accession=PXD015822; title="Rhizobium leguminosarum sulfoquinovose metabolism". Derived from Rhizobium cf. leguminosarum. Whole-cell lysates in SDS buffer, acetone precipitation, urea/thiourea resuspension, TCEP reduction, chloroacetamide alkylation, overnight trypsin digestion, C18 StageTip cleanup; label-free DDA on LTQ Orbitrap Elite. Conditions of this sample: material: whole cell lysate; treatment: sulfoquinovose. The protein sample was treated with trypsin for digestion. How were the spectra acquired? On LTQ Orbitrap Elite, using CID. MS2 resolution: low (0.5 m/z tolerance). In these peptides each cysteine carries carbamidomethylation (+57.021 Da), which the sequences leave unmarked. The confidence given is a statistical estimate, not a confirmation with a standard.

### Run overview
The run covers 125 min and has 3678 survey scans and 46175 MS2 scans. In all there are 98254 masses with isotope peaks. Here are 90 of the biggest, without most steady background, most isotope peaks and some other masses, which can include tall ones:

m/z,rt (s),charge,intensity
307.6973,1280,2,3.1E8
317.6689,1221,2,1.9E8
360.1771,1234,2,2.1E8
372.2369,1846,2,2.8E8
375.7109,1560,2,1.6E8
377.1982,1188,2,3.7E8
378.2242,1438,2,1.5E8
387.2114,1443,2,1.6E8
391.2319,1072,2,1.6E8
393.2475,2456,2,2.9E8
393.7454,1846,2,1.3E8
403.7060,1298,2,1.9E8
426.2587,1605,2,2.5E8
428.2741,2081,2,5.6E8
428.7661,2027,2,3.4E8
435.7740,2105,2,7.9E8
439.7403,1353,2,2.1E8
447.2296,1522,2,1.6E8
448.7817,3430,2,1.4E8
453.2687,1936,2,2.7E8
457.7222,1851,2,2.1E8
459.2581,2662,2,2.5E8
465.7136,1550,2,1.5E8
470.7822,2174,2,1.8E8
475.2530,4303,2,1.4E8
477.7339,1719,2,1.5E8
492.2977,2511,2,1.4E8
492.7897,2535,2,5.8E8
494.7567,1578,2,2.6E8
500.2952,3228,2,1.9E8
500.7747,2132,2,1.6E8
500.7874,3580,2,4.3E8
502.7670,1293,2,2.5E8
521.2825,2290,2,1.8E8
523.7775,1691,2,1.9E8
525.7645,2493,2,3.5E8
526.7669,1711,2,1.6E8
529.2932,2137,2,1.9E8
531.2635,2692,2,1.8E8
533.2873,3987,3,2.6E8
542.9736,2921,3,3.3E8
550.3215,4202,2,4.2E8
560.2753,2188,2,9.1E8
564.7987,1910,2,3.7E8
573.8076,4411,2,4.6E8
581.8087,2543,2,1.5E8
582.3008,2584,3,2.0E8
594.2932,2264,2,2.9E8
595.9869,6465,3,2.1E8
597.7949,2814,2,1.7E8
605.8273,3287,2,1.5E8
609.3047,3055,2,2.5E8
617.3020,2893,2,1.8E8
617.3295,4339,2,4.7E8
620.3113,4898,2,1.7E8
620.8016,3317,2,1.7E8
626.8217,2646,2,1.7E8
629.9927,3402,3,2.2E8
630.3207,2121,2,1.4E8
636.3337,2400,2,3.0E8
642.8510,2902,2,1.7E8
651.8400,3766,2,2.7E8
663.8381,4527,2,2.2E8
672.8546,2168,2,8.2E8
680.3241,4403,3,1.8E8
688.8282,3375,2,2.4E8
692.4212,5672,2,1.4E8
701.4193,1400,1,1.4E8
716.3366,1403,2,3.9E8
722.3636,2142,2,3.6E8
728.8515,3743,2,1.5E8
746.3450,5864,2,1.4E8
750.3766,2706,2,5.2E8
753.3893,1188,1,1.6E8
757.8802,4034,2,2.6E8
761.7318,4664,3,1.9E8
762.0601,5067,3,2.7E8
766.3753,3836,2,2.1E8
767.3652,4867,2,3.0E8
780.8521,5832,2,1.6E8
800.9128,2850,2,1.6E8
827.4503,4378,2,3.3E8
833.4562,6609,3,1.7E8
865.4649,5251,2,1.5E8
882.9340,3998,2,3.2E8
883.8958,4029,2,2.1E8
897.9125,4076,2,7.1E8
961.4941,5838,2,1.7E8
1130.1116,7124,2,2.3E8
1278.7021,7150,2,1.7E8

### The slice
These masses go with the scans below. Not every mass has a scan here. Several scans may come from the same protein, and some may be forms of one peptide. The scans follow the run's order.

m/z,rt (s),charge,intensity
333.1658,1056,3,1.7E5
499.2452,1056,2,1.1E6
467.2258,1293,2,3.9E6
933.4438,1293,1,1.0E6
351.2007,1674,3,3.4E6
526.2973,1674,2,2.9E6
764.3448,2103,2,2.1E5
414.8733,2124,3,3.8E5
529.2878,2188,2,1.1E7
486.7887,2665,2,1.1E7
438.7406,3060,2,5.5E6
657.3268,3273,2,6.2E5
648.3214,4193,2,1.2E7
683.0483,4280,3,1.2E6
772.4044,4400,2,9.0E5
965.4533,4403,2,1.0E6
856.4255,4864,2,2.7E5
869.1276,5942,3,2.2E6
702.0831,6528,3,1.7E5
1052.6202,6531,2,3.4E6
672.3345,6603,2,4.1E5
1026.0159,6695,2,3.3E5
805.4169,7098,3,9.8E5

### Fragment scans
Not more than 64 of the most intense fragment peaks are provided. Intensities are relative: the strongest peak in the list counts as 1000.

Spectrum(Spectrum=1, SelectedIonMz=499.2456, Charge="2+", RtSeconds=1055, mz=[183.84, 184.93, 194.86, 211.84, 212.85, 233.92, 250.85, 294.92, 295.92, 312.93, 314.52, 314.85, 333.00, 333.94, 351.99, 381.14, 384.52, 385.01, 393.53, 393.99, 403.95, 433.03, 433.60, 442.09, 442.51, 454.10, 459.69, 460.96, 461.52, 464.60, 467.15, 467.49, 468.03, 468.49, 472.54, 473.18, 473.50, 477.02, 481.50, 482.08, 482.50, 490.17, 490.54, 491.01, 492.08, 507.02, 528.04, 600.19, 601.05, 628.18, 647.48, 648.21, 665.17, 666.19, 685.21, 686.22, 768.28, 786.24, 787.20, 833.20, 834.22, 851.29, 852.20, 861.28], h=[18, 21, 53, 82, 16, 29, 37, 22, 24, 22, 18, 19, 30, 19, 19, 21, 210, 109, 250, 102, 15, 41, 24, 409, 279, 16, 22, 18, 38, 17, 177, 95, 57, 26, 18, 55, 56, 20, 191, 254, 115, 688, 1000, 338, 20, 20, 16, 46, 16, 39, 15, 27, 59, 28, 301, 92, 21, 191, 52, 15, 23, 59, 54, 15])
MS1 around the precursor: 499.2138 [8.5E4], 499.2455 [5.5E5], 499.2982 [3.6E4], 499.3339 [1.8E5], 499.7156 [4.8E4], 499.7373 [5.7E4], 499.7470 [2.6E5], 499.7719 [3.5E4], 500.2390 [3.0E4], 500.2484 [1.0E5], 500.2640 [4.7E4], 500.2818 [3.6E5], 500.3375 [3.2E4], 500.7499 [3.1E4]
Explained peaks: 194.86 b2-NH3, 211.84 b2, 294.92 b3-H2O, 295.92 b3-NH3, 312.93 b3, 333.00 y2, 384.52 y7-H2O(2+), 393.53 y7(2+), 442.09 y8(2+), 473.18 y4-H2O, 490.54 precursor-H2O(2+), 507.02 b5, 628.18 y5, 648.21 b7-NH3, 665.17 b7, 666.19 b7+i, 685.21 y6, 686.22 y6+i, 768.28 y7-H2O, 786.24 y7, 787.20 y7+i, 834.22 b8-NH3, 851.29 b8
Candidate sequences:
- NPTGHSAWK	secure
Protein: UDP-N-acetylenolpyruvoylglucosamine reductase (murB, A0A179BX04, Rhizobium leguminosarum)

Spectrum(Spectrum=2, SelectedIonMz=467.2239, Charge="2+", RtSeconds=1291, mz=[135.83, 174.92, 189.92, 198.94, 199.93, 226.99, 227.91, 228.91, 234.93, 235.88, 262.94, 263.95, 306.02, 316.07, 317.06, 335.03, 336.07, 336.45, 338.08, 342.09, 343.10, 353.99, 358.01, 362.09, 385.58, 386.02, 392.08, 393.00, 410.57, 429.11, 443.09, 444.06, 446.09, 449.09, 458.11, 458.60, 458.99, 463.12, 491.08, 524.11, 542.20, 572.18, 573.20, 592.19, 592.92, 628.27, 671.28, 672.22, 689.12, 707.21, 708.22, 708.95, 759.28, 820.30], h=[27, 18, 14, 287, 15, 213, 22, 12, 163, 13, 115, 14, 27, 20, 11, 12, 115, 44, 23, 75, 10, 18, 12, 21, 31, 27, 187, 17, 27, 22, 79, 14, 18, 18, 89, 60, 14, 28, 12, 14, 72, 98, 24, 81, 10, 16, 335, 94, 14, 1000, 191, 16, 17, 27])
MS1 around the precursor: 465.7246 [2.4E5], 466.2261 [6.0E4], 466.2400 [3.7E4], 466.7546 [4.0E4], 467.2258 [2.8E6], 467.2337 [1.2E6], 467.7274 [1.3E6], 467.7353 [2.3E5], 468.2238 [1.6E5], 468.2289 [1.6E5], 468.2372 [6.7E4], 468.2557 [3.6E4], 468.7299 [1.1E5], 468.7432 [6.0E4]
Explained peaks: 226.99 b2, 342.09 b3, 392.08 y3, 393.00 y3+i, 410.57 y7(2+), 443.09 a4, 458.11 precursor-H2O(2+), 463.12 y4, 542.20 b5, 592.19 y5, 707.21 y6, 708.22 y6+i, 820.30 y7
Candidate sequences:
- LIDEAGCR	secure
Protein: UDP-N-acetylenolpyruvoylglucosamine reductase (murB, A0A179BX04, Rhizobium leguminosarum)

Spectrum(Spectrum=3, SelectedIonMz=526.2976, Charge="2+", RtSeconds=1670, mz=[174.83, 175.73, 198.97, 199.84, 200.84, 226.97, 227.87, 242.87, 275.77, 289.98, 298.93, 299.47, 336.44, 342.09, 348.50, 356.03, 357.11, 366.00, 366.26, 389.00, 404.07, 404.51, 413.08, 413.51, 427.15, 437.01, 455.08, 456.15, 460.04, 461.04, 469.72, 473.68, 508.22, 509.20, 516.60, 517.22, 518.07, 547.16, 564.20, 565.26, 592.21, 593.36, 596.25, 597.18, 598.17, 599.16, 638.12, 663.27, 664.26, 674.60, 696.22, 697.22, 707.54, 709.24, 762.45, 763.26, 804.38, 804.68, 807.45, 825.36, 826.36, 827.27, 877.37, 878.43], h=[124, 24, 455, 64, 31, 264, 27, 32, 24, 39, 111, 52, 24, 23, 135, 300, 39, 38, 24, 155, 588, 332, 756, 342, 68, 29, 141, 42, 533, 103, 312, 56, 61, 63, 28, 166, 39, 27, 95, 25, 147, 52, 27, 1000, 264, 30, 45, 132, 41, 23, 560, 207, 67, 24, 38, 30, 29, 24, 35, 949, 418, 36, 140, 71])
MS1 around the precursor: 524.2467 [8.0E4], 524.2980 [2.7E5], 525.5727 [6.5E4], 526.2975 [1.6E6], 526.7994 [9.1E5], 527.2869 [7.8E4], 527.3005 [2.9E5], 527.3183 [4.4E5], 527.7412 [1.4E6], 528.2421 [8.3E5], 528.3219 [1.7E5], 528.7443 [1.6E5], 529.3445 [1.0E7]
Explained peaks: 174.83 y1, 198.97 a2, 226.97 b2, 289.98 y2, 298.93 y5(2+), 348.50 y6(2+), 356.03 b3, 357.11 b3+i, 389.00 y3, 413.08 y7(2+), 427.15 a4, 455.08 b4, 456.15 b4+i, 460.04 y4, 461.04 y4+i, 469.72 y8(2+), 517.22 precursor-H2O(2+), 564.20 a5, 592.21 b5, 593.36 b5+i, 597.18 y5, 598.17 y5+i, 663.27 b6, 664.26 b6+i, 696.22 y6, 697.22 y6+i, 825.36 y7, 826.36 y7+i, 877.37 b8, 878.43 b8+i
Candidate sequences:
- LIEVHAVDR	secure
Protein: UDP-N-acetylenolpyruvoylglucosamine reductase (murB, A0A179BX04, Rhizobium leguminosarum)

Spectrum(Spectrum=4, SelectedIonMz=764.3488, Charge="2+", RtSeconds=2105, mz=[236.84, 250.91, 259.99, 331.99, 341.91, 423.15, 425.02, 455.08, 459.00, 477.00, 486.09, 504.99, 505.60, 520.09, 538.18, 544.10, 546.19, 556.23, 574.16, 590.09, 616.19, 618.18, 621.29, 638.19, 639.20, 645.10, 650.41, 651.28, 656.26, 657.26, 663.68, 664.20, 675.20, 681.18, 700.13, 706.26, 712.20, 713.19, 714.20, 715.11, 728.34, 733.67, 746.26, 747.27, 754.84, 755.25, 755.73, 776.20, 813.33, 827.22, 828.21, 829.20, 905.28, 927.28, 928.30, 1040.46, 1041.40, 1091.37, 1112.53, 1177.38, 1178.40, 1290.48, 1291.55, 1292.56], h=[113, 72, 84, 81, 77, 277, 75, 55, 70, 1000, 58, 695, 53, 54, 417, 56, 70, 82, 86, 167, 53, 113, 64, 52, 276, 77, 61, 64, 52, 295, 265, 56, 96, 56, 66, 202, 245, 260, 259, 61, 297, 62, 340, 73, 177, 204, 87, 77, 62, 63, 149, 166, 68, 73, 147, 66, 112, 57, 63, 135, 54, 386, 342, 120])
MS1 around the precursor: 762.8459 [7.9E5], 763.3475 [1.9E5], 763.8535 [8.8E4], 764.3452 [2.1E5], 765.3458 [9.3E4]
Explained peaks: 425.02 y3, 546.19 y9(2+), 590.09 y10(2+), 755.25 precursor-H2O(2+), 776.20 y6, 905.28 y7, 1091.37 y9, 1291.55 y11, 1292.56 y11+i
Candidate sequences:
- HVLSN(deam)AEMGYSYR	probable
Protein: UDP-N-acetylenolpyruvoylglucosamine reductase (murB, A0A179BX04, Rhizobium leguminosarum)

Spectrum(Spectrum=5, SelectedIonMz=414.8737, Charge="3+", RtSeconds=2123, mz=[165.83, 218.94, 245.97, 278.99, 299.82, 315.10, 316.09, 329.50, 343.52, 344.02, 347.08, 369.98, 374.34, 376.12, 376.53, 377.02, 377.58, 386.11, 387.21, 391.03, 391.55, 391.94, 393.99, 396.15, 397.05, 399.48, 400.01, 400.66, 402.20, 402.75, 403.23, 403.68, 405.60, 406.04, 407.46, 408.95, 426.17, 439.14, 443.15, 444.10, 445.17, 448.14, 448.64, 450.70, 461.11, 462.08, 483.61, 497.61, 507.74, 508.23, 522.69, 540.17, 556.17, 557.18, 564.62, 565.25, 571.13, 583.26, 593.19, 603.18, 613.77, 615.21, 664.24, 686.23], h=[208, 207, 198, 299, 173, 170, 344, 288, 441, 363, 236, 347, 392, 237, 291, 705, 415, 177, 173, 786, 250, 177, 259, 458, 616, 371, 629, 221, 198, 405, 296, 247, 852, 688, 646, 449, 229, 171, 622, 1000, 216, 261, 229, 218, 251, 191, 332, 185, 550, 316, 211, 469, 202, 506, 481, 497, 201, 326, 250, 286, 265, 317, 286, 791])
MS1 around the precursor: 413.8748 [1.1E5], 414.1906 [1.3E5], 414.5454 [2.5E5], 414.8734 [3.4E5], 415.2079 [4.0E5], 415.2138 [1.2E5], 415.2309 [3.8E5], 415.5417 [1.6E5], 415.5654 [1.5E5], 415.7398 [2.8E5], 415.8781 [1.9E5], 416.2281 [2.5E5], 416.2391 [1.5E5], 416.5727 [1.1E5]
Explained peaks: no ion series assigned
Candidate sequences: no peptide assigned

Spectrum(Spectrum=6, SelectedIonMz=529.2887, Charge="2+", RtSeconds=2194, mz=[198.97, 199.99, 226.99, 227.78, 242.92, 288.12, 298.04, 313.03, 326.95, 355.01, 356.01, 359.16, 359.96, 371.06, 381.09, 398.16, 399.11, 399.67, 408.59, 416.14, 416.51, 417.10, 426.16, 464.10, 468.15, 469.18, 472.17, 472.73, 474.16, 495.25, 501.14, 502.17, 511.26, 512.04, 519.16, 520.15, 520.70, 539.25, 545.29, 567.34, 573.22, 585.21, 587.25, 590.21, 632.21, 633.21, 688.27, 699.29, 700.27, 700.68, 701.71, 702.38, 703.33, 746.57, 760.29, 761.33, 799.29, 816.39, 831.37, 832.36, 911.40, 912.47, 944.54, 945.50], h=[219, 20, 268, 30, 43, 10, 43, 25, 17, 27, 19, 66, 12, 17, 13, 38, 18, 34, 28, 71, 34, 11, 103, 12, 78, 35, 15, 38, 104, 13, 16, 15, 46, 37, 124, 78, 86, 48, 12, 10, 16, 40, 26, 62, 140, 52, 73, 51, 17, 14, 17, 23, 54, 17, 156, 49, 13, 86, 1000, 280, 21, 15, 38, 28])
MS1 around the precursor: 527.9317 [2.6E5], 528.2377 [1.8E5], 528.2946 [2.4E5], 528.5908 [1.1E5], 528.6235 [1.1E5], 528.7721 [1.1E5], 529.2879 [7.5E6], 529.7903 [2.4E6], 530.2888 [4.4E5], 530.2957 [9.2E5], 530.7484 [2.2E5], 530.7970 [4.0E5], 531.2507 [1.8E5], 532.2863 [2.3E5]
Explained peaks: 198.97 a2, 226.99 b2, 298.04 b3, 355.01 b4, 359.16 y3, 359.96 y3+i, 398.16 a5, 416.14 y8(2+), 426.16 b5, 472.73 y9(2+), 511.26 a6, 519.16 y4, 539.25 b6, 632.21 y5, 633.21 y5+i, 699.29 b7, 700.27 b7+i, 703.33 y6, 760.29 y7, 761.33 y7+i, 831.37 y8, 832.36 y8+i, 911.40 b9, 912.47 b9+i, 944.54 y9, 945.50 y9+i
Candidate sequences:
- ILAGAICPDK	secure
Protein: UDP-N-acetylenolpyruvoylglucosamine reductase (murB, A0A179BX04, Rhizobium leguminosarum)

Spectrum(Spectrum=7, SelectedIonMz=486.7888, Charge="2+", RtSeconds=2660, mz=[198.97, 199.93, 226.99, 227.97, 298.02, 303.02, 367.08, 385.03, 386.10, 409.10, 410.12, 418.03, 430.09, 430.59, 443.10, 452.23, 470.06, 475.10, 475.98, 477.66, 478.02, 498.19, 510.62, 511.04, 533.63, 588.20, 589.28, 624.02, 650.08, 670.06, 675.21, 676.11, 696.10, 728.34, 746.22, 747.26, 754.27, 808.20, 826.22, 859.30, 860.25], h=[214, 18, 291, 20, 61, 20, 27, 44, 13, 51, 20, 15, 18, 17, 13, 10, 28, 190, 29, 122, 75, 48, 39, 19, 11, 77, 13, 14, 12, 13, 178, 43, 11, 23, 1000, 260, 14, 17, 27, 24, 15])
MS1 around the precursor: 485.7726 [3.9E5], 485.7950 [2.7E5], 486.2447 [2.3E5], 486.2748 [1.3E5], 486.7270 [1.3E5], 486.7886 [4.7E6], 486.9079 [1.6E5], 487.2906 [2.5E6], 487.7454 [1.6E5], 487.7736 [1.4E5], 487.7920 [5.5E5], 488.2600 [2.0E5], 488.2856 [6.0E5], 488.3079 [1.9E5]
Explained peaks: 198.97 a2, 226.99 b2, 298.02 b3, 303.02 y3, 367.08 b4-H2O, 385.03 b4, 386.10 b4+i, 418.03 y4, 475.10 y5, 475.98 y5+i, 477.66 precursor-H2O(2+), 498.19 b5, 588.20 y6, 589.28 y6+i, 675.21 y7, 676.11 y7+i, 728.34 y8-H2O, 746.22 y8, 747.26 y8+i, 826.22 b9, 859.30 y9, 860.25 y9+i
Candidate sequences:
- LLASLGDGVK	secure
Protein: UDP-N-acetylenolpyruvoylglucosamine reductase (murB, A0A179BX04, Rhizobium leguminosarum)

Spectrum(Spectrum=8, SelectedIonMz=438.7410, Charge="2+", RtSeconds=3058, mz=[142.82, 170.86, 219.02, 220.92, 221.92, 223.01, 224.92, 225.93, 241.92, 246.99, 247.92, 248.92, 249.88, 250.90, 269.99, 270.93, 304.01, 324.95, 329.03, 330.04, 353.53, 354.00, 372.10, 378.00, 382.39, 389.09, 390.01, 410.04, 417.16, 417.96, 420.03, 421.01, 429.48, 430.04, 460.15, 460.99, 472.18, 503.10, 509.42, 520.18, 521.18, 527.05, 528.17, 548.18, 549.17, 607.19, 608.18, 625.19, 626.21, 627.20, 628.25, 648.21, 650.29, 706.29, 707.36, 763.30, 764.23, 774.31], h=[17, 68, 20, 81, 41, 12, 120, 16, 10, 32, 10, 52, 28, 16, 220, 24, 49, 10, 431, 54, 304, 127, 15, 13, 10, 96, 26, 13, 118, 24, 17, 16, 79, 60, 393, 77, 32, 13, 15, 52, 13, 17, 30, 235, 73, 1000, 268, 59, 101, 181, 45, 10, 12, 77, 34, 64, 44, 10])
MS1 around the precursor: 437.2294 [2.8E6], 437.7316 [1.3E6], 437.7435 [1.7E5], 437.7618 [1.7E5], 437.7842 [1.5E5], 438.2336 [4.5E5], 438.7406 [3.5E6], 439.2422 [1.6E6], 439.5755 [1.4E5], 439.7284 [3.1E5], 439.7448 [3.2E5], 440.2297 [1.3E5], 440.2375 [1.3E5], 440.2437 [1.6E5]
Explained peaks: 269.99 b3, 304.01 y5(2+), 329.03 y3, 353.53 y6(2+), 389.09 a4, 417.16 b4, 417.96 b4+i, 460.15 y4, 460.99 y4+i, 520.18 a5, 548.18 b5, 549.17 b5+i, 607.19 y5, 608.18 y5+i, 627.20 b6-H2O, 628.25 b6-H2O+i, 706.29 y6, 707.36 y6+i, 763.30 y7
Candidate sequences:
- LGVFMPGR	secure
Protein: UDP-N-acetylenolpyruvoylglucosamine reductase (murB, A0A179BX04, Rhizobium leguminosarum)

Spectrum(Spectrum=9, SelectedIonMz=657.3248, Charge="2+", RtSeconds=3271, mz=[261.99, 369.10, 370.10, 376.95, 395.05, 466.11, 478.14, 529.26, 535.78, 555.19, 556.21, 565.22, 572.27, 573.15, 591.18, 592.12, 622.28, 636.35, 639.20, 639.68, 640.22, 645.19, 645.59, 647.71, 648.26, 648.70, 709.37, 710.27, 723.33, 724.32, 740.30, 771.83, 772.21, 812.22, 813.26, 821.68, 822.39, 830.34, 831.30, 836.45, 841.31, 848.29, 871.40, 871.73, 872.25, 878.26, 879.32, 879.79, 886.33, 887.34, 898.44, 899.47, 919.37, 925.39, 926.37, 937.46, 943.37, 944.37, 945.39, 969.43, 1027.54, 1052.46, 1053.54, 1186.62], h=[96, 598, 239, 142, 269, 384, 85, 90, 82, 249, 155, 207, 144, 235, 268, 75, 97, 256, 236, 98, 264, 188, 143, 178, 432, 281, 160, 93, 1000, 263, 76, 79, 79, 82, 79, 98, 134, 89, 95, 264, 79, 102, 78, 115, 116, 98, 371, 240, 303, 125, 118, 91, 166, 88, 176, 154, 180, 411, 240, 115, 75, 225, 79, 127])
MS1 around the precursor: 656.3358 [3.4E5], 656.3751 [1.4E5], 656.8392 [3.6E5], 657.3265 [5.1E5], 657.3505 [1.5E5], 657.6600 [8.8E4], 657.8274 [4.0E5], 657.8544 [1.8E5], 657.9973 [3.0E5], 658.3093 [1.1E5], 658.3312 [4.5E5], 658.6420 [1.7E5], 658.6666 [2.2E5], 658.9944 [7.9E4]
Explained peaks: 261.99 b2, 376.95 b3, 395.05 y3, 466.11 y4, 478.14 b4, 565.22 y5, 573.15 b5-H2O, 591.18 b5, 592.12 b5+i, 636.35 y6, 648.26 precursor-H2O(2+), 723.33 y7, 724.32 y7+i, 830.34 b8-H2O, 831.30 b8-NH3, 836.45 y8, 848.29 b8, 919.37 b9, 937.46 y9, 1052.46 y10, 1053.54 y10+i
Candidate sequences:
- FNDTISAVAGYR	secure
Protein: Outer membrane protein beta-barrel domain-containing protein (EHI47_03370, A0A444IAX3, Rhizobium leguminosarum)

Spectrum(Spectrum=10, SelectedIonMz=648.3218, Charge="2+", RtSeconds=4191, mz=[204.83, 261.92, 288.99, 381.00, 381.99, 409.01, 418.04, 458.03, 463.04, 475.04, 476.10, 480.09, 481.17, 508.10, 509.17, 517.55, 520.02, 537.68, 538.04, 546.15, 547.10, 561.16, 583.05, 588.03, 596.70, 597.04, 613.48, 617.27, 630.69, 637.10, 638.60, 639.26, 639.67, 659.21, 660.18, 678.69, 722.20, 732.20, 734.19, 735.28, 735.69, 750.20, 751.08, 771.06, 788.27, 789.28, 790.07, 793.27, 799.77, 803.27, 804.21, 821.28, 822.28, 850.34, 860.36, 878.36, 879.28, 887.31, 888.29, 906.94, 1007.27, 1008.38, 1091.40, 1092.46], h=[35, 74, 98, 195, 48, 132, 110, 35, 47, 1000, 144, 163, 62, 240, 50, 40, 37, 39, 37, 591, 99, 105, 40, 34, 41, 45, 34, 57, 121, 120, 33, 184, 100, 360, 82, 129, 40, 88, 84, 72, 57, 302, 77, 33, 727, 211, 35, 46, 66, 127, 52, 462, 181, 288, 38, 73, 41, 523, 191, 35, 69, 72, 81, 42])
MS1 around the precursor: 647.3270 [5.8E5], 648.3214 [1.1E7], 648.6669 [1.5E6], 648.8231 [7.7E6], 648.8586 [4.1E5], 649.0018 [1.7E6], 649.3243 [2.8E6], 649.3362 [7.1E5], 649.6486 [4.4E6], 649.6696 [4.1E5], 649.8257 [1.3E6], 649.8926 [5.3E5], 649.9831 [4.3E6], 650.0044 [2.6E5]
Explained peaks: 204.83 b2, 261.92 b3, 288.99 y2, 381.00 a4, 409.01 b4, 418.04 y3, 458.03 y4-NH3, 475.04 y4, 476.10 y4+i, 480.09 a5, 508.10 b5, 509.17 b5+i, 546.15 y5, 547.10 y5+i, 637.10 b6, 639.26 precursor-H2O(2+), 659.21 y6, 660.18 y6+i, 722.20 a7, 732.20 b7-H2O, 750.20 b7, 751.08 b7+i, 788.27 y7, 789.28 y7+i, 793.27 a8, 803.27 b8-H2O, 804.21 b8-H2O+i, 821.28 b8, 822.28 b8+i, 850.34 a9, 860.36 b9-H2O, 878.36 b9, 879.28 b9+i, 887.31 y8, 888.29 y8+i, 1007.27 b10, 1091.40 y10, 1092.46 y10+i
Candidate sequences:
- GFGFVELAGENR	secure
Protein: UDP-N-acetylenolpyruvoylglucosamine reductase (murB, A0A179BX04, Rhizobium leguminosarum)

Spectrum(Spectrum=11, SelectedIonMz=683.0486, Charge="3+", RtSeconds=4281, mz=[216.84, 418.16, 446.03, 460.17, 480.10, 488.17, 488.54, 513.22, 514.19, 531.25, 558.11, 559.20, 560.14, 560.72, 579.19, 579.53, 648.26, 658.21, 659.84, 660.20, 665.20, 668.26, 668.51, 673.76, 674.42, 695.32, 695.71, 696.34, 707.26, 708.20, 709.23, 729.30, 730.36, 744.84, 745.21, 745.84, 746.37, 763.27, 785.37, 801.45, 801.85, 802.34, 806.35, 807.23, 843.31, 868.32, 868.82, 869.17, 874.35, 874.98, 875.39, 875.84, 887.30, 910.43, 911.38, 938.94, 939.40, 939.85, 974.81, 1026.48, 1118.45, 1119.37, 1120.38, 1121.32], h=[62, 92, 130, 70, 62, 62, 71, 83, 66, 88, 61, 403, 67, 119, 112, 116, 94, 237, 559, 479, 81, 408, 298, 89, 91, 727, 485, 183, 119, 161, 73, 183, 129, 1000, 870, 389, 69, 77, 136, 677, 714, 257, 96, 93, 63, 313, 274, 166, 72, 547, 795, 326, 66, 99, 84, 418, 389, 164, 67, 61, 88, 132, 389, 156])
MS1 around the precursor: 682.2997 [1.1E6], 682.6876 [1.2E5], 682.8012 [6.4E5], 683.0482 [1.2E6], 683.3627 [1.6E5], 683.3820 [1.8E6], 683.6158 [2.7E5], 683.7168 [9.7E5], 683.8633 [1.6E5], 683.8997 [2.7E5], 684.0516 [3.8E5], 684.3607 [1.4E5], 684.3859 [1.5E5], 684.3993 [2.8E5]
Explained peaks: 418.16 a5, 446.03 b5, 513.22 y4, 531.25 a6, 559.20 b6, 560.14 b6+i, 658.21 b7, 659.84 y12(2+), 695.32 y13(2+), 707.26 y6-H2O, 729.30 b8, 744.84 y14(2+), 801.85 y15(2+), 875.39 y16(2+), 910.43 y8, 938.94 y18(2+), 974.81 y19(2+)
Candidate sequences:
- VAGAFLVAPPDVANPDIRPK	uncertain
- VAGAFLVAPPDVANPDLRPK	uncertain
These differ only by I and L, which have the same mass.
Protein: Alpha/beta hydrolase (A4A59_30600, A0A154IBR8, Rhizobium leguminosarum)

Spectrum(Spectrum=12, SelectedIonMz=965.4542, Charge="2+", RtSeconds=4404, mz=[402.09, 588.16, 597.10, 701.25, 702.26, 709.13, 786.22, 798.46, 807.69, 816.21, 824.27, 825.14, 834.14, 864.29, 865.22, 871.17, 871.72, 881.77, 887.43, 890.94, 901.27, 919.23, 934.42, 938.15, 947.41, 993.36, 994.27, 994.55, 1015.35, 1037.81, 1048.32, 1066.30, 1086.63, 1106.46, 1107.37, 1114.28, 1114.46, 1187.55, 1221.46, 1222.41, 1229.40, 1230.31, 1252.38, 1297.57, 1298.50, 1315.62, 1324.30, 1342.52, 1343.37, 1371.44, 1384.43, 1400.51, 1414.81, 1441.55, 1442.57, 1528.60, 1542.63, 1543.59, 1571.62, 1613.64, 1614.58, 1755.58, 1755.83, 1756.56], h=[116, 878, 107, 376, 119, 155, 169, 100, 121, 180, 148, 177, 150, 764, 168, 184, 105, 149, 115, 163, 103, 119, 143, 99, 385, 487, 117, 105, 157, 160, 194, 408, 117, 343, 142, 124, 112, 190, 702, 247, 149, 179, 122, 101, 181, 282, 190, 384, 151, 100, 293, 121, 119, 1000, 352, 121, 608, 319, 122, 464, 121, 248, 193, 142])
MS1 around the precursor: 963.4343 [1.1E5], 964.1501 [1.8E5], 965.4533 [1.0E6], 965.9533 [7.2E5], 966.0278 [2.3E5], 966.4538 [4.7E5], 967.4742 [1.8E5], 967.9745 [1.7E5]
Explained peaks: 402.09 y3, 588.16 y5, 701.25 y6, 702.26 y6+i, 709.13 b7, 824.27 b8, 864.29 y7, 865.22 y7+i, 890.94 y16-H2O(2+), 919.23 b9-H2O, 993.36 y8, 994.27 y8+i, 1048.32 b10-H2O, 1066.30 b10, 1106.46 y9, 1107.37 y9+i, 1221.46 y10, 1222.41 y10+i, 1229.40 b11, 1342.52 b12, 1343.37 b12+i, 1371.44 a13, 1384.43 y11, 1441.55 y12, 1442.57 y12+i, 1528.60 b14, 1542.63 y13, 1543.59 y13+i, 1613.64 y14, 1614.58 y14+i, 1755.58 b16
Candidate sequences:
- MGQATGYDLEYLGEQVR	secure
Protein: UDP-N-acetylenolpyruvoylglucosamine reductase (murB, A0A179BX04, Rhizobium leguminosarum)

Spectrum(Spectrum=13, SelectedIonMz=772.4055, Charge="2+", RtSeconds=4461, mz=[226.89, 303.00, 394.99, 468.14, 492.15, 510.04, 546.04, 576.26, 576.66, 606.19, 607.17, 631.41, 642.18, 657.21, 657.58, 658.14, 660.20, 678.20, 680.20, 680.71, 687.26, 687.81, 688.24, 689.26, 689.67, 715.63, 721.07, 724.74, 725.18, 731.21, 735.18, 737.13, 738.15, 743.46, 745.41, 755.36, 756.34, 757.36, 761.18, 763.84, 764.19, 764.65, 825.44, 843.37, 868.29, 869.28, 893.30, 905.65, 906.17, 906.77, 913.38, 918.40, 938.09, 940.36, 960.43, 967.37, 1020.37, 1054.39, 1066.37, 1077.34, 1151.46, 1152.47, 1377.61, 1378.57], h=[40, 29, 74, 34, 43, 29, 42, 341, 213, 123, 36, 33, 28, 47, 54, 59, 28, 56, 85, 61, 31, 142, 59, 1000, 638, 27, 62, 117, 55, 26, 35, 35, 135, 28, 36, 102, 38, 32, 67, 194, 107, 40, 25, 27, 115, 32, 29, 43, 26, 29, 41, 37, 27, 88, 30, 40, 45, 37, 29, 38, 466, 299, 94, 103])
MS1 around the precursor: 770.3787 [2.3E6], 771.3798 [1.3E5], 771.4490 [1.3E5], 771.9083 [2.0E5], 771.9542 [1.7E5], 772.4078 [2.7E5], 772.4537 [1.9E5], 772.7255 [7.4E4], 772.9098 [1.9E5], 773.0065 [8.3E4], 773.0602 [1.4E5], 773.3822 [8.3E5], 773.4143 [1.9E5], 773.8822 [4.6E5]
Explained peaks: no ion series assigned
Candidate sequences: no confident match

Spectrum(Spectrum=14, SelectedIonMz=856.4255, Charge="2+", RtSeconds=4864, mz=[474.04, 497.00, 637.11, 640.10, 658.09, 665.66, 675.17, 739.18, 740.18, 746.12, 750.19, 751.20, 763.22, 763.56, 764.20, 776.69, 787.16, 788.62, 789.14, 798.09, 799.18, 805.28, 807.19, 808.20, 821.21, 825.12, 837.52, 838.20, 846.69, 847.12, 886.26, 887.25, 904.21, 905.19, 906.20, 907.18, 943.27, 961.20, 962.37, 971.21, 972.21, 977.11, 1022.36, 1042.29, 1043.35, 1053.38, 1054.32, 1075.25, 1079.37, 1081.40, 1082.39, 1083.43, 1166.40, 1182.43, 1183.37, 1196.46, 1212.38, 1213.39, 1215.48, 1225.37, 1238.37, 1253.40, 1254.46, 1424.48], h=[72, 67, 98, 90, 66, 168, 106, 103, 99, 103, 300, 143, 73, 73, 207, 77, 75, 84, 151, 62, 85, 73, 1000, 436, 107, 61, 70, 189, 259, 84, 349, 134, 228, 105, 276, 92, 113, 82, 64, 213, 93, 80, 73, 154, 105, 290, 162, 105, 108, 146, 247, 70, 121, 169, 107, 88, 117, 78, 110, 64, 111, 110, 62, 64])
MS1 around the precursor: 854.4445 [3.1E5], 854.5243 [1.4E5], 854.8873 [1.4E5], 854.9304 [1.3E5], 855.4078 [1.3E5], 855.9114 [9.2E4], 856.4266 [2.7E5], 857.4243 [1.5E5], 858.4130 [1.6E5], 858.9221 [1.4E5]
Explained peaks: 474.04 y3, 637.11 y4, 640.10 y11(2+), 750.19 y5, 751.20 y5+i, 821.21 y6, 847.12 precursor-H2O(2+), 1022.36 y8, 1075.25 b11, 1079.37 y9, 1166.40 y10, 1238.37 b12, 1424.48 b13
Candidate sequences:
- AMTELSGSNAIYWIR	probable
Protein: Glycosyl transferase (A4U53_26360, A0A179BK85, Rhizobium leguminosarum)

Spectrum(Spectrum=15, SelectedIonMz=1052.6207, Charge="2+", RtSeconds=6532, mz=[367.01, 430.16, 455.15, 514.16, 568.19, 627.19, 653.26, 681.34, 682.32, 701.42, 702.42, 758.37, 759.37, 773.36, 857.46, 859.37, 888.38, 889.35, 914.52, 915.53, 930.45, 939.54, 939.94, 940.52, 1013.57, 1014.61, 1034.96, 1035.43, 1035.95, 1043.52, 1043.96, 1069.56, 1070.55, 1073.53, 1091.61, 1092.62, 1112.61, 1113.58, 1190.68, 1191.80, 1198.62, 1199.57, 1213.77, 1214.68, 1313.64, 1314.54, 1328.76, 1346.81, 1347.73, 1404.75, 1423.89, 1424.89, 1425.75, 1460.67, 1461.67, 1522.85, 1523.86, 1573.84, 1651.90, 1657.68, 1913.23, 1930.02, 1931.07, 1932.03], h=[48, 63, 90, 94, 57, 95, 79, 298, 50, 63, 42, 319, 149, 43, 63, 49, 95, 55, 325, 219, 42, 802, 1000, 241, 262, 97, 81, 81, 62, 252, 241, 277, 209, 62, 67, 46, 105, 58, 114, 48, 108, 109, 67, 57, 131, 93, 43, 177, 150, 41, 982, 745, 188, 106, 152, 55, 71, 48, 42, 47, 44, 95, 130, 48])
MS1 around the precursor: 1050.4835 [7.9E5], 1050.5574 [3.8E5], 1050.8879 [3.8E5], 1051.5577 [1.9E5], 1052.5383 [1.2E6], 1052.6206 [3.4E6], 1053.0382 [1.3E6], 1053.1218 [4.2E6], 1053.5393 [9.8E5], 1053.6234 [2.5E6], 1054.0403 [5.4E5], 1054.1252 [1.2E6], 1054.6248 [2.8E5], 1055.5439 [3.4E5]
Explained peaks: 653.26 a6, 681.34 b6, 682.32 b6+i, 701.42 y6, 758.37 y7, 759.37 y7+i, 857.46 y8, 914.52 y9, 915.53 y9+i, 939.94 y18(2+), 1013.57 y10, 1014.61 y10+i, 1043.52 precursor-H2O(2+), 1073.53 b10-H2O, 1091.61 b10, 1092.62 b10+i, 1112.61 y11, 1113.58 y11+i, 1190.68 b11, 1191.80 b11+i, 1213.77 y12, 1214.68 y12+i, 1328.76 b13-H2O, 1346.81 b13, 1347.73 b13+i, 1423.89 y14, 1424.89 y14+i, 1522.85 y15, 1651.90 y16, 1930.02 b19, 1931.07 b19+i
Candidate sequences:
- ILPEEVPLTVVGVGSNILVR	secure
Protein: UDP-N-acetylenolpyruvoylglucosamine reductase (murB, A0A179BX04, Rhizobium leguminosarum)

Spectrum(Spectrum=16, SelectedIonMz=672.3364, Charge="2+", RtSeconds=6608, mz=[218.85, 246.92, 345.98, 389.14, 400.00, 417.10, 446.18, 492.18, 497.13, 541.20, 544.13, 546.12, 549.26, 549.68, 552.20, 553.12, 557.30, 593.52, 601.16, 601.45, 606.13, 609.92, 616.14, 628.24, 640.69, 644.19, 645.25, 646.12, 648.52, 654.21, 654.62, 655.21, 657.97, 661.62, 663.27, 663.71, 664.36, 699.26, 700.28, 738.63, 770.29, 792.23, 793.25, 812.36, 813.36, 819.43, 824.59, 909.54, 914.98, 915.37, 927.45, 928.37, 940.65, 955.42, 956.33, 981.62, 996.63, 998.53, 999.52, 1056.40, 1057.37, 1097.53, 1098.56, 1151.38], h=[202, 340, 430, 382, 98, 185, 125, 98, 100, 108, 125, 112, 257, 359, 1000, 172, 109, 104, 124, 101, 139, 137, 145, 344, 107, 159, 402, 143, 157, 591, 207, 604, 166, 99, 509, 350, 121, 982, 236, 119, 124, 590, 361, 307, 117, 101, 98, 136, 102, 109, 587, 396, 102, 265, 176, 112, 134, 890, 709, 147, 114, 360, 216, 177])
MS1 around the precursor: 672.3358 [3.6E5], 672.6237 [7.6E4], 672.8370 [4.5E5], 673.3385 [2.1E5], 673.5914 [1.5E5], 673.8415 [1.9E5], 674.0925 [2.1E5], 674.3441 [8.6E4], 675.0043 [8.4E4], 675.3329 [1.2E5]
Explained peaks: 246.92 b2, 345.98 b3, 389.14 y3, 417.10 b4, 549.68 y9(2+), 552.20 y4, 553.12 y4+i, 645.25 b6, 646.12 b6+i, 663.27 precursor-H2O(2+), 699.26 y5, 700.28 y5+i, 792.23 b7, 793.25 b7+i, 812.36 y6, 813.36 y6+i, 927.45 y7, 928.37 y7+i, 955.42 b8, 956.33 b8+i, 998.53 y8, 999.52 y8+i, 1056.40 b9, 1057.37 b9+i, 1097.53 y9, 1098.56 y9+i, 1151.38 b10-H2O
Candidate sequences:
- DMVADLFYTLR	secure
Protein: Glycosyl transferase (A4U53_26360, A0A179BK85, Rhizobium leguminosarum)

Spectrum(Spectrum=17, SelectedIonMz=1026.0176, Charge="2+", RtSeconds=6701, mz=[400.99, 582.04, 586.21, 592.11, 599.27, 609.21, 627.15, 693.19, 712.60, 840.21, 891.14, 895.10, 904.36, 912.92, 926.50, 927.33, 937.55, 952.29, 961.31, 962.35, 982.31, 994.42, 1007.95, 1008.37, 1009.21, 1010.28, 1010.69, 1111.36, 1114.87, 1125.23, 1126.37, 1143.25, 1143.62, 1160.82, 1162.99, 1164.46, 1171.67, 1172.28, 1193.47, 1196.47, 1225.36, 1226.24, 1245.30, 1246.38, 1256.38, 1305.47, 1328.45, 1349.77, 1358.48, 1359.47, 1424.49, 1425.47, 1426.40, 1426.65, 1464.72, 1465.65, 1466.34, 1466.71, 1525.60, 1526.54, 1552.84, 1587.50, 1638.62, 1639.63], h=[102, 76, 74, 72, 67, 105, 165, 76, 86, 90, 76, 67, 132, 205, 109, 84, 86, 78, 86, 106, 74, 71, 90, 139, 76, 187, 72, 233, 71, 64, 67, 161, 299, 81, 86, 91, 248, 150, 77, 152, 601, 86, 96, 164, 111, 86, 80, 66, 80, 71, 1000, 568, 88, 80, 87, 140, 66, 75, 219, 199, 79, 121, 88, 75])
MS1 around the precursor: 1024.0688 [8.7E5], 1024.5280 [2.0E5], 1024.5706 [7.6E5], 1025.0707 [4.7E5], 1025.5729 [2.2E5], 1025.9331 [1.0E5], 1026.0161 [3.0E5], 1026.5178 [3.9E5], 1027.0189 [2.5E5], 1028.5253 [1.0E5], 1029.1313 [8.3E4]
Explained peaks: 592.11 y6, 599.27 a5, 609.21 b5-H2O, 627.15 b5, 693.19 y7, 712.60 y14(2+), 840.21 y8, 912.92 y17(2+), 926.50 b8, 1010.28 y10, 1125.23 y11, 1193.47 b11-H2O, 1256.38 y12, 1358.48 b12, 1359.47 b12+i, 1424.49 y14, 1425.47 y14+i, 1525.60 y15, 1526.54 y15+i, 1587.50 b15, 1638.62 y16, 1639.63 y16+i
Candidate sequences:
- LLWLTPAMDGLFTGASSDR	secure
Protein: DNA replication and repair protein RecF (recF, B5ZWP8, Rhizobium leguminosarum)

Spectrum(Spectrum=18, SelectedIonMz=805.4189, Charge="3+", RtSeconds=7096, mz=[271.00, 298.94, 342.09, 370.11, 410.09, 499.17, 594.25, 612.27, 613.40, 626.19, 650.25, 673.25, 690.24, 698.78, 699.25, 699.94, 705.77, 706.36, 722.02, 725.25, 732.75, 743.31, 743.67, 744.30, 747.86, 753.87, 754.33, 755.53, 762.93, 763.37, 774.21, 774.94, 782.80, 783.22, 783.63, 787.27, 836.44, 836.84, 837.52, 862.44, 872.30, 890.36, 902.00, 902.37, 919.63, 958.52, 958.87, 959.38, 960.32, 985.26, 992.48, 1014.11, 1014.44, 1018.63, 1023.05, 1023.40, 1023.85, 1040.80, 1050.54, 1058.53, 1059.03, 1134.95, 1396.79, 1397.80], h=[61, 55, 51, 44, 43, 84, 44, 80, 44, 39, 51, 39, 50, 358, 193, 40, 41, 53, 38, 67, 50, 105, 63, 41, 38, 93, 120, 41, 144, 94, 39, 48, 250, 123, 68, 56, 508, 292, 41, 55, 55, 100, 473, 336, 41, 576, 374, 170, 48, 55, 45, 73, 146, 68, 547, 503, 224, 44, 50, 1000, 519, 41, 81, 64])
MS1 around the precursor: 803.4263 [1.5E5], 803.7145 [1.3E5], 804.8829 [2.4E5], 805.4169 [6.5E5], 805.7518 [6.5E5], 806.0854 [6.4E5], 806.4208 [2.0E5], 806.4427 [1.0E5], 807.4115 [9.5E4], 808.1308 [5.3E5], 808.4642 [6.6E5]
Explained peaks: 298.94 b4, 370.11 b5, 499.17 b6, 594.25 b7-H2O, 612.27 b7, 650.25 y11(2+), 698.78 y12(2+), 725.25 b8-H2O, 743.31 b8, 753.87 y13-H2O(2+), 763.37 y13(2+), 836.44 y14(2+), 862.44 a9, 872.30 b9-H2O, 890.36 b9, 902.00 y15(2+), 958.52 y16(2+), 1014.44 y17-NH3(2+) or y17-H2O(2+), 1018.63 b10, 1023.05 y17(2+), 1058.53 y18(2+), 1396.79 y12, 1397.80 y12+i
Candidate sequences:
- AGGLAELMFQPHDIDDLIAFLK	probable
Protein: a variant or close relative of UDP-N-acetylenolpyruvoylglucosamine reductase (murB, A0A179BX04, Rhizobium leguminosarum)

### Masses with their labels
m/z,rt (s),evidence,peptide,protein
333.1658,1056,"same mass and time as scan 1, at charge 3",NPTGHSAWK,murB
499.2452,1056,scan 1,NPTGHSAWK,murB
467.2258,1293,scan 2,LIDEAGCR,murB
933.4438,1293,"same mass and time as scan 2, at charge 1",LIDEAGCR,murB
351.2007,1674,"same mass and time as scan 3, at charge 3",LIEVHAVDR,murB
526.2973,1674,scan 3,LIEVHAVDR,murB
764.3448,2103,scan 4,HVLSN(deam)AEMGYSYR,murB
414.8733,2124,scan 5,unassigned,-
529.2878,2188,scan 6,ILAGAICPDK,murB
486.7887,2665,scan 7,LLASLGDGVK,murB
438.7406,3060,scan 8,LGVFMPGR,murB
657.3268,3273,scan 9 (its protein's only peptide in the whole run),FNDTISAVAGYR,Outer membrane protein beta-barrel domain-containing protein (A0A444IAX3) (rests on one peptide)
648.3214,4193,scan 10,GFGFVELAGENR,murB
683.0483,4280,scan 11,VAGAFLVAPPDVANPDIRPK (I or L uncertain),Alpha/beta hydrolase (A0A154IBR8)
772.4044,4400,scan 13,unassigned,-
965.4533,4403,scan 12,MGQATGYDLEYLGEQVR,murB
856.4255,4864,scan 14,AMTELSGSNAIYWIR,Glycosyl transferase (A0A179BK85)
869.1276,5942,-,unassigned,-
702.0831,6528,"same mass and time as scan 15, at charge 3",ILPEEVPLTVVGVGSNILVR,murB
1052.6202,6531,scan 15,ILPEEVPLTVVGVGSNILVR,murB
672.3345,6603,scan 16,DMVADLFYTLR,Glycosyl transferase (A0A179BK85)
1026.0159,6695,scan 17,LLWLTPAMDGLFTGASSDR,recF
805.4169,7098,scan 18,AGGLAELMFQPHDIDDLIAFLK,a variant or close relative of murB

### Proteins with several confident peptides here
- Scans 1, 2, 3, 4, 6, 7, 8, 10, 12, 15 and 18: 11 peptides of UDP-N-acetylenolpyruvoylglucosamine reductase (murB, A0A179BX04, Rhizobium leguminosarum) or of its close relatives.
- Scans 14 and 16: 2 peptides of Glycosyl transferase (A4U53_26360, A0A179BK85, Rhizobium leguminosarum). These scans cover residues 59-73 and 385-395 of its 480 residues.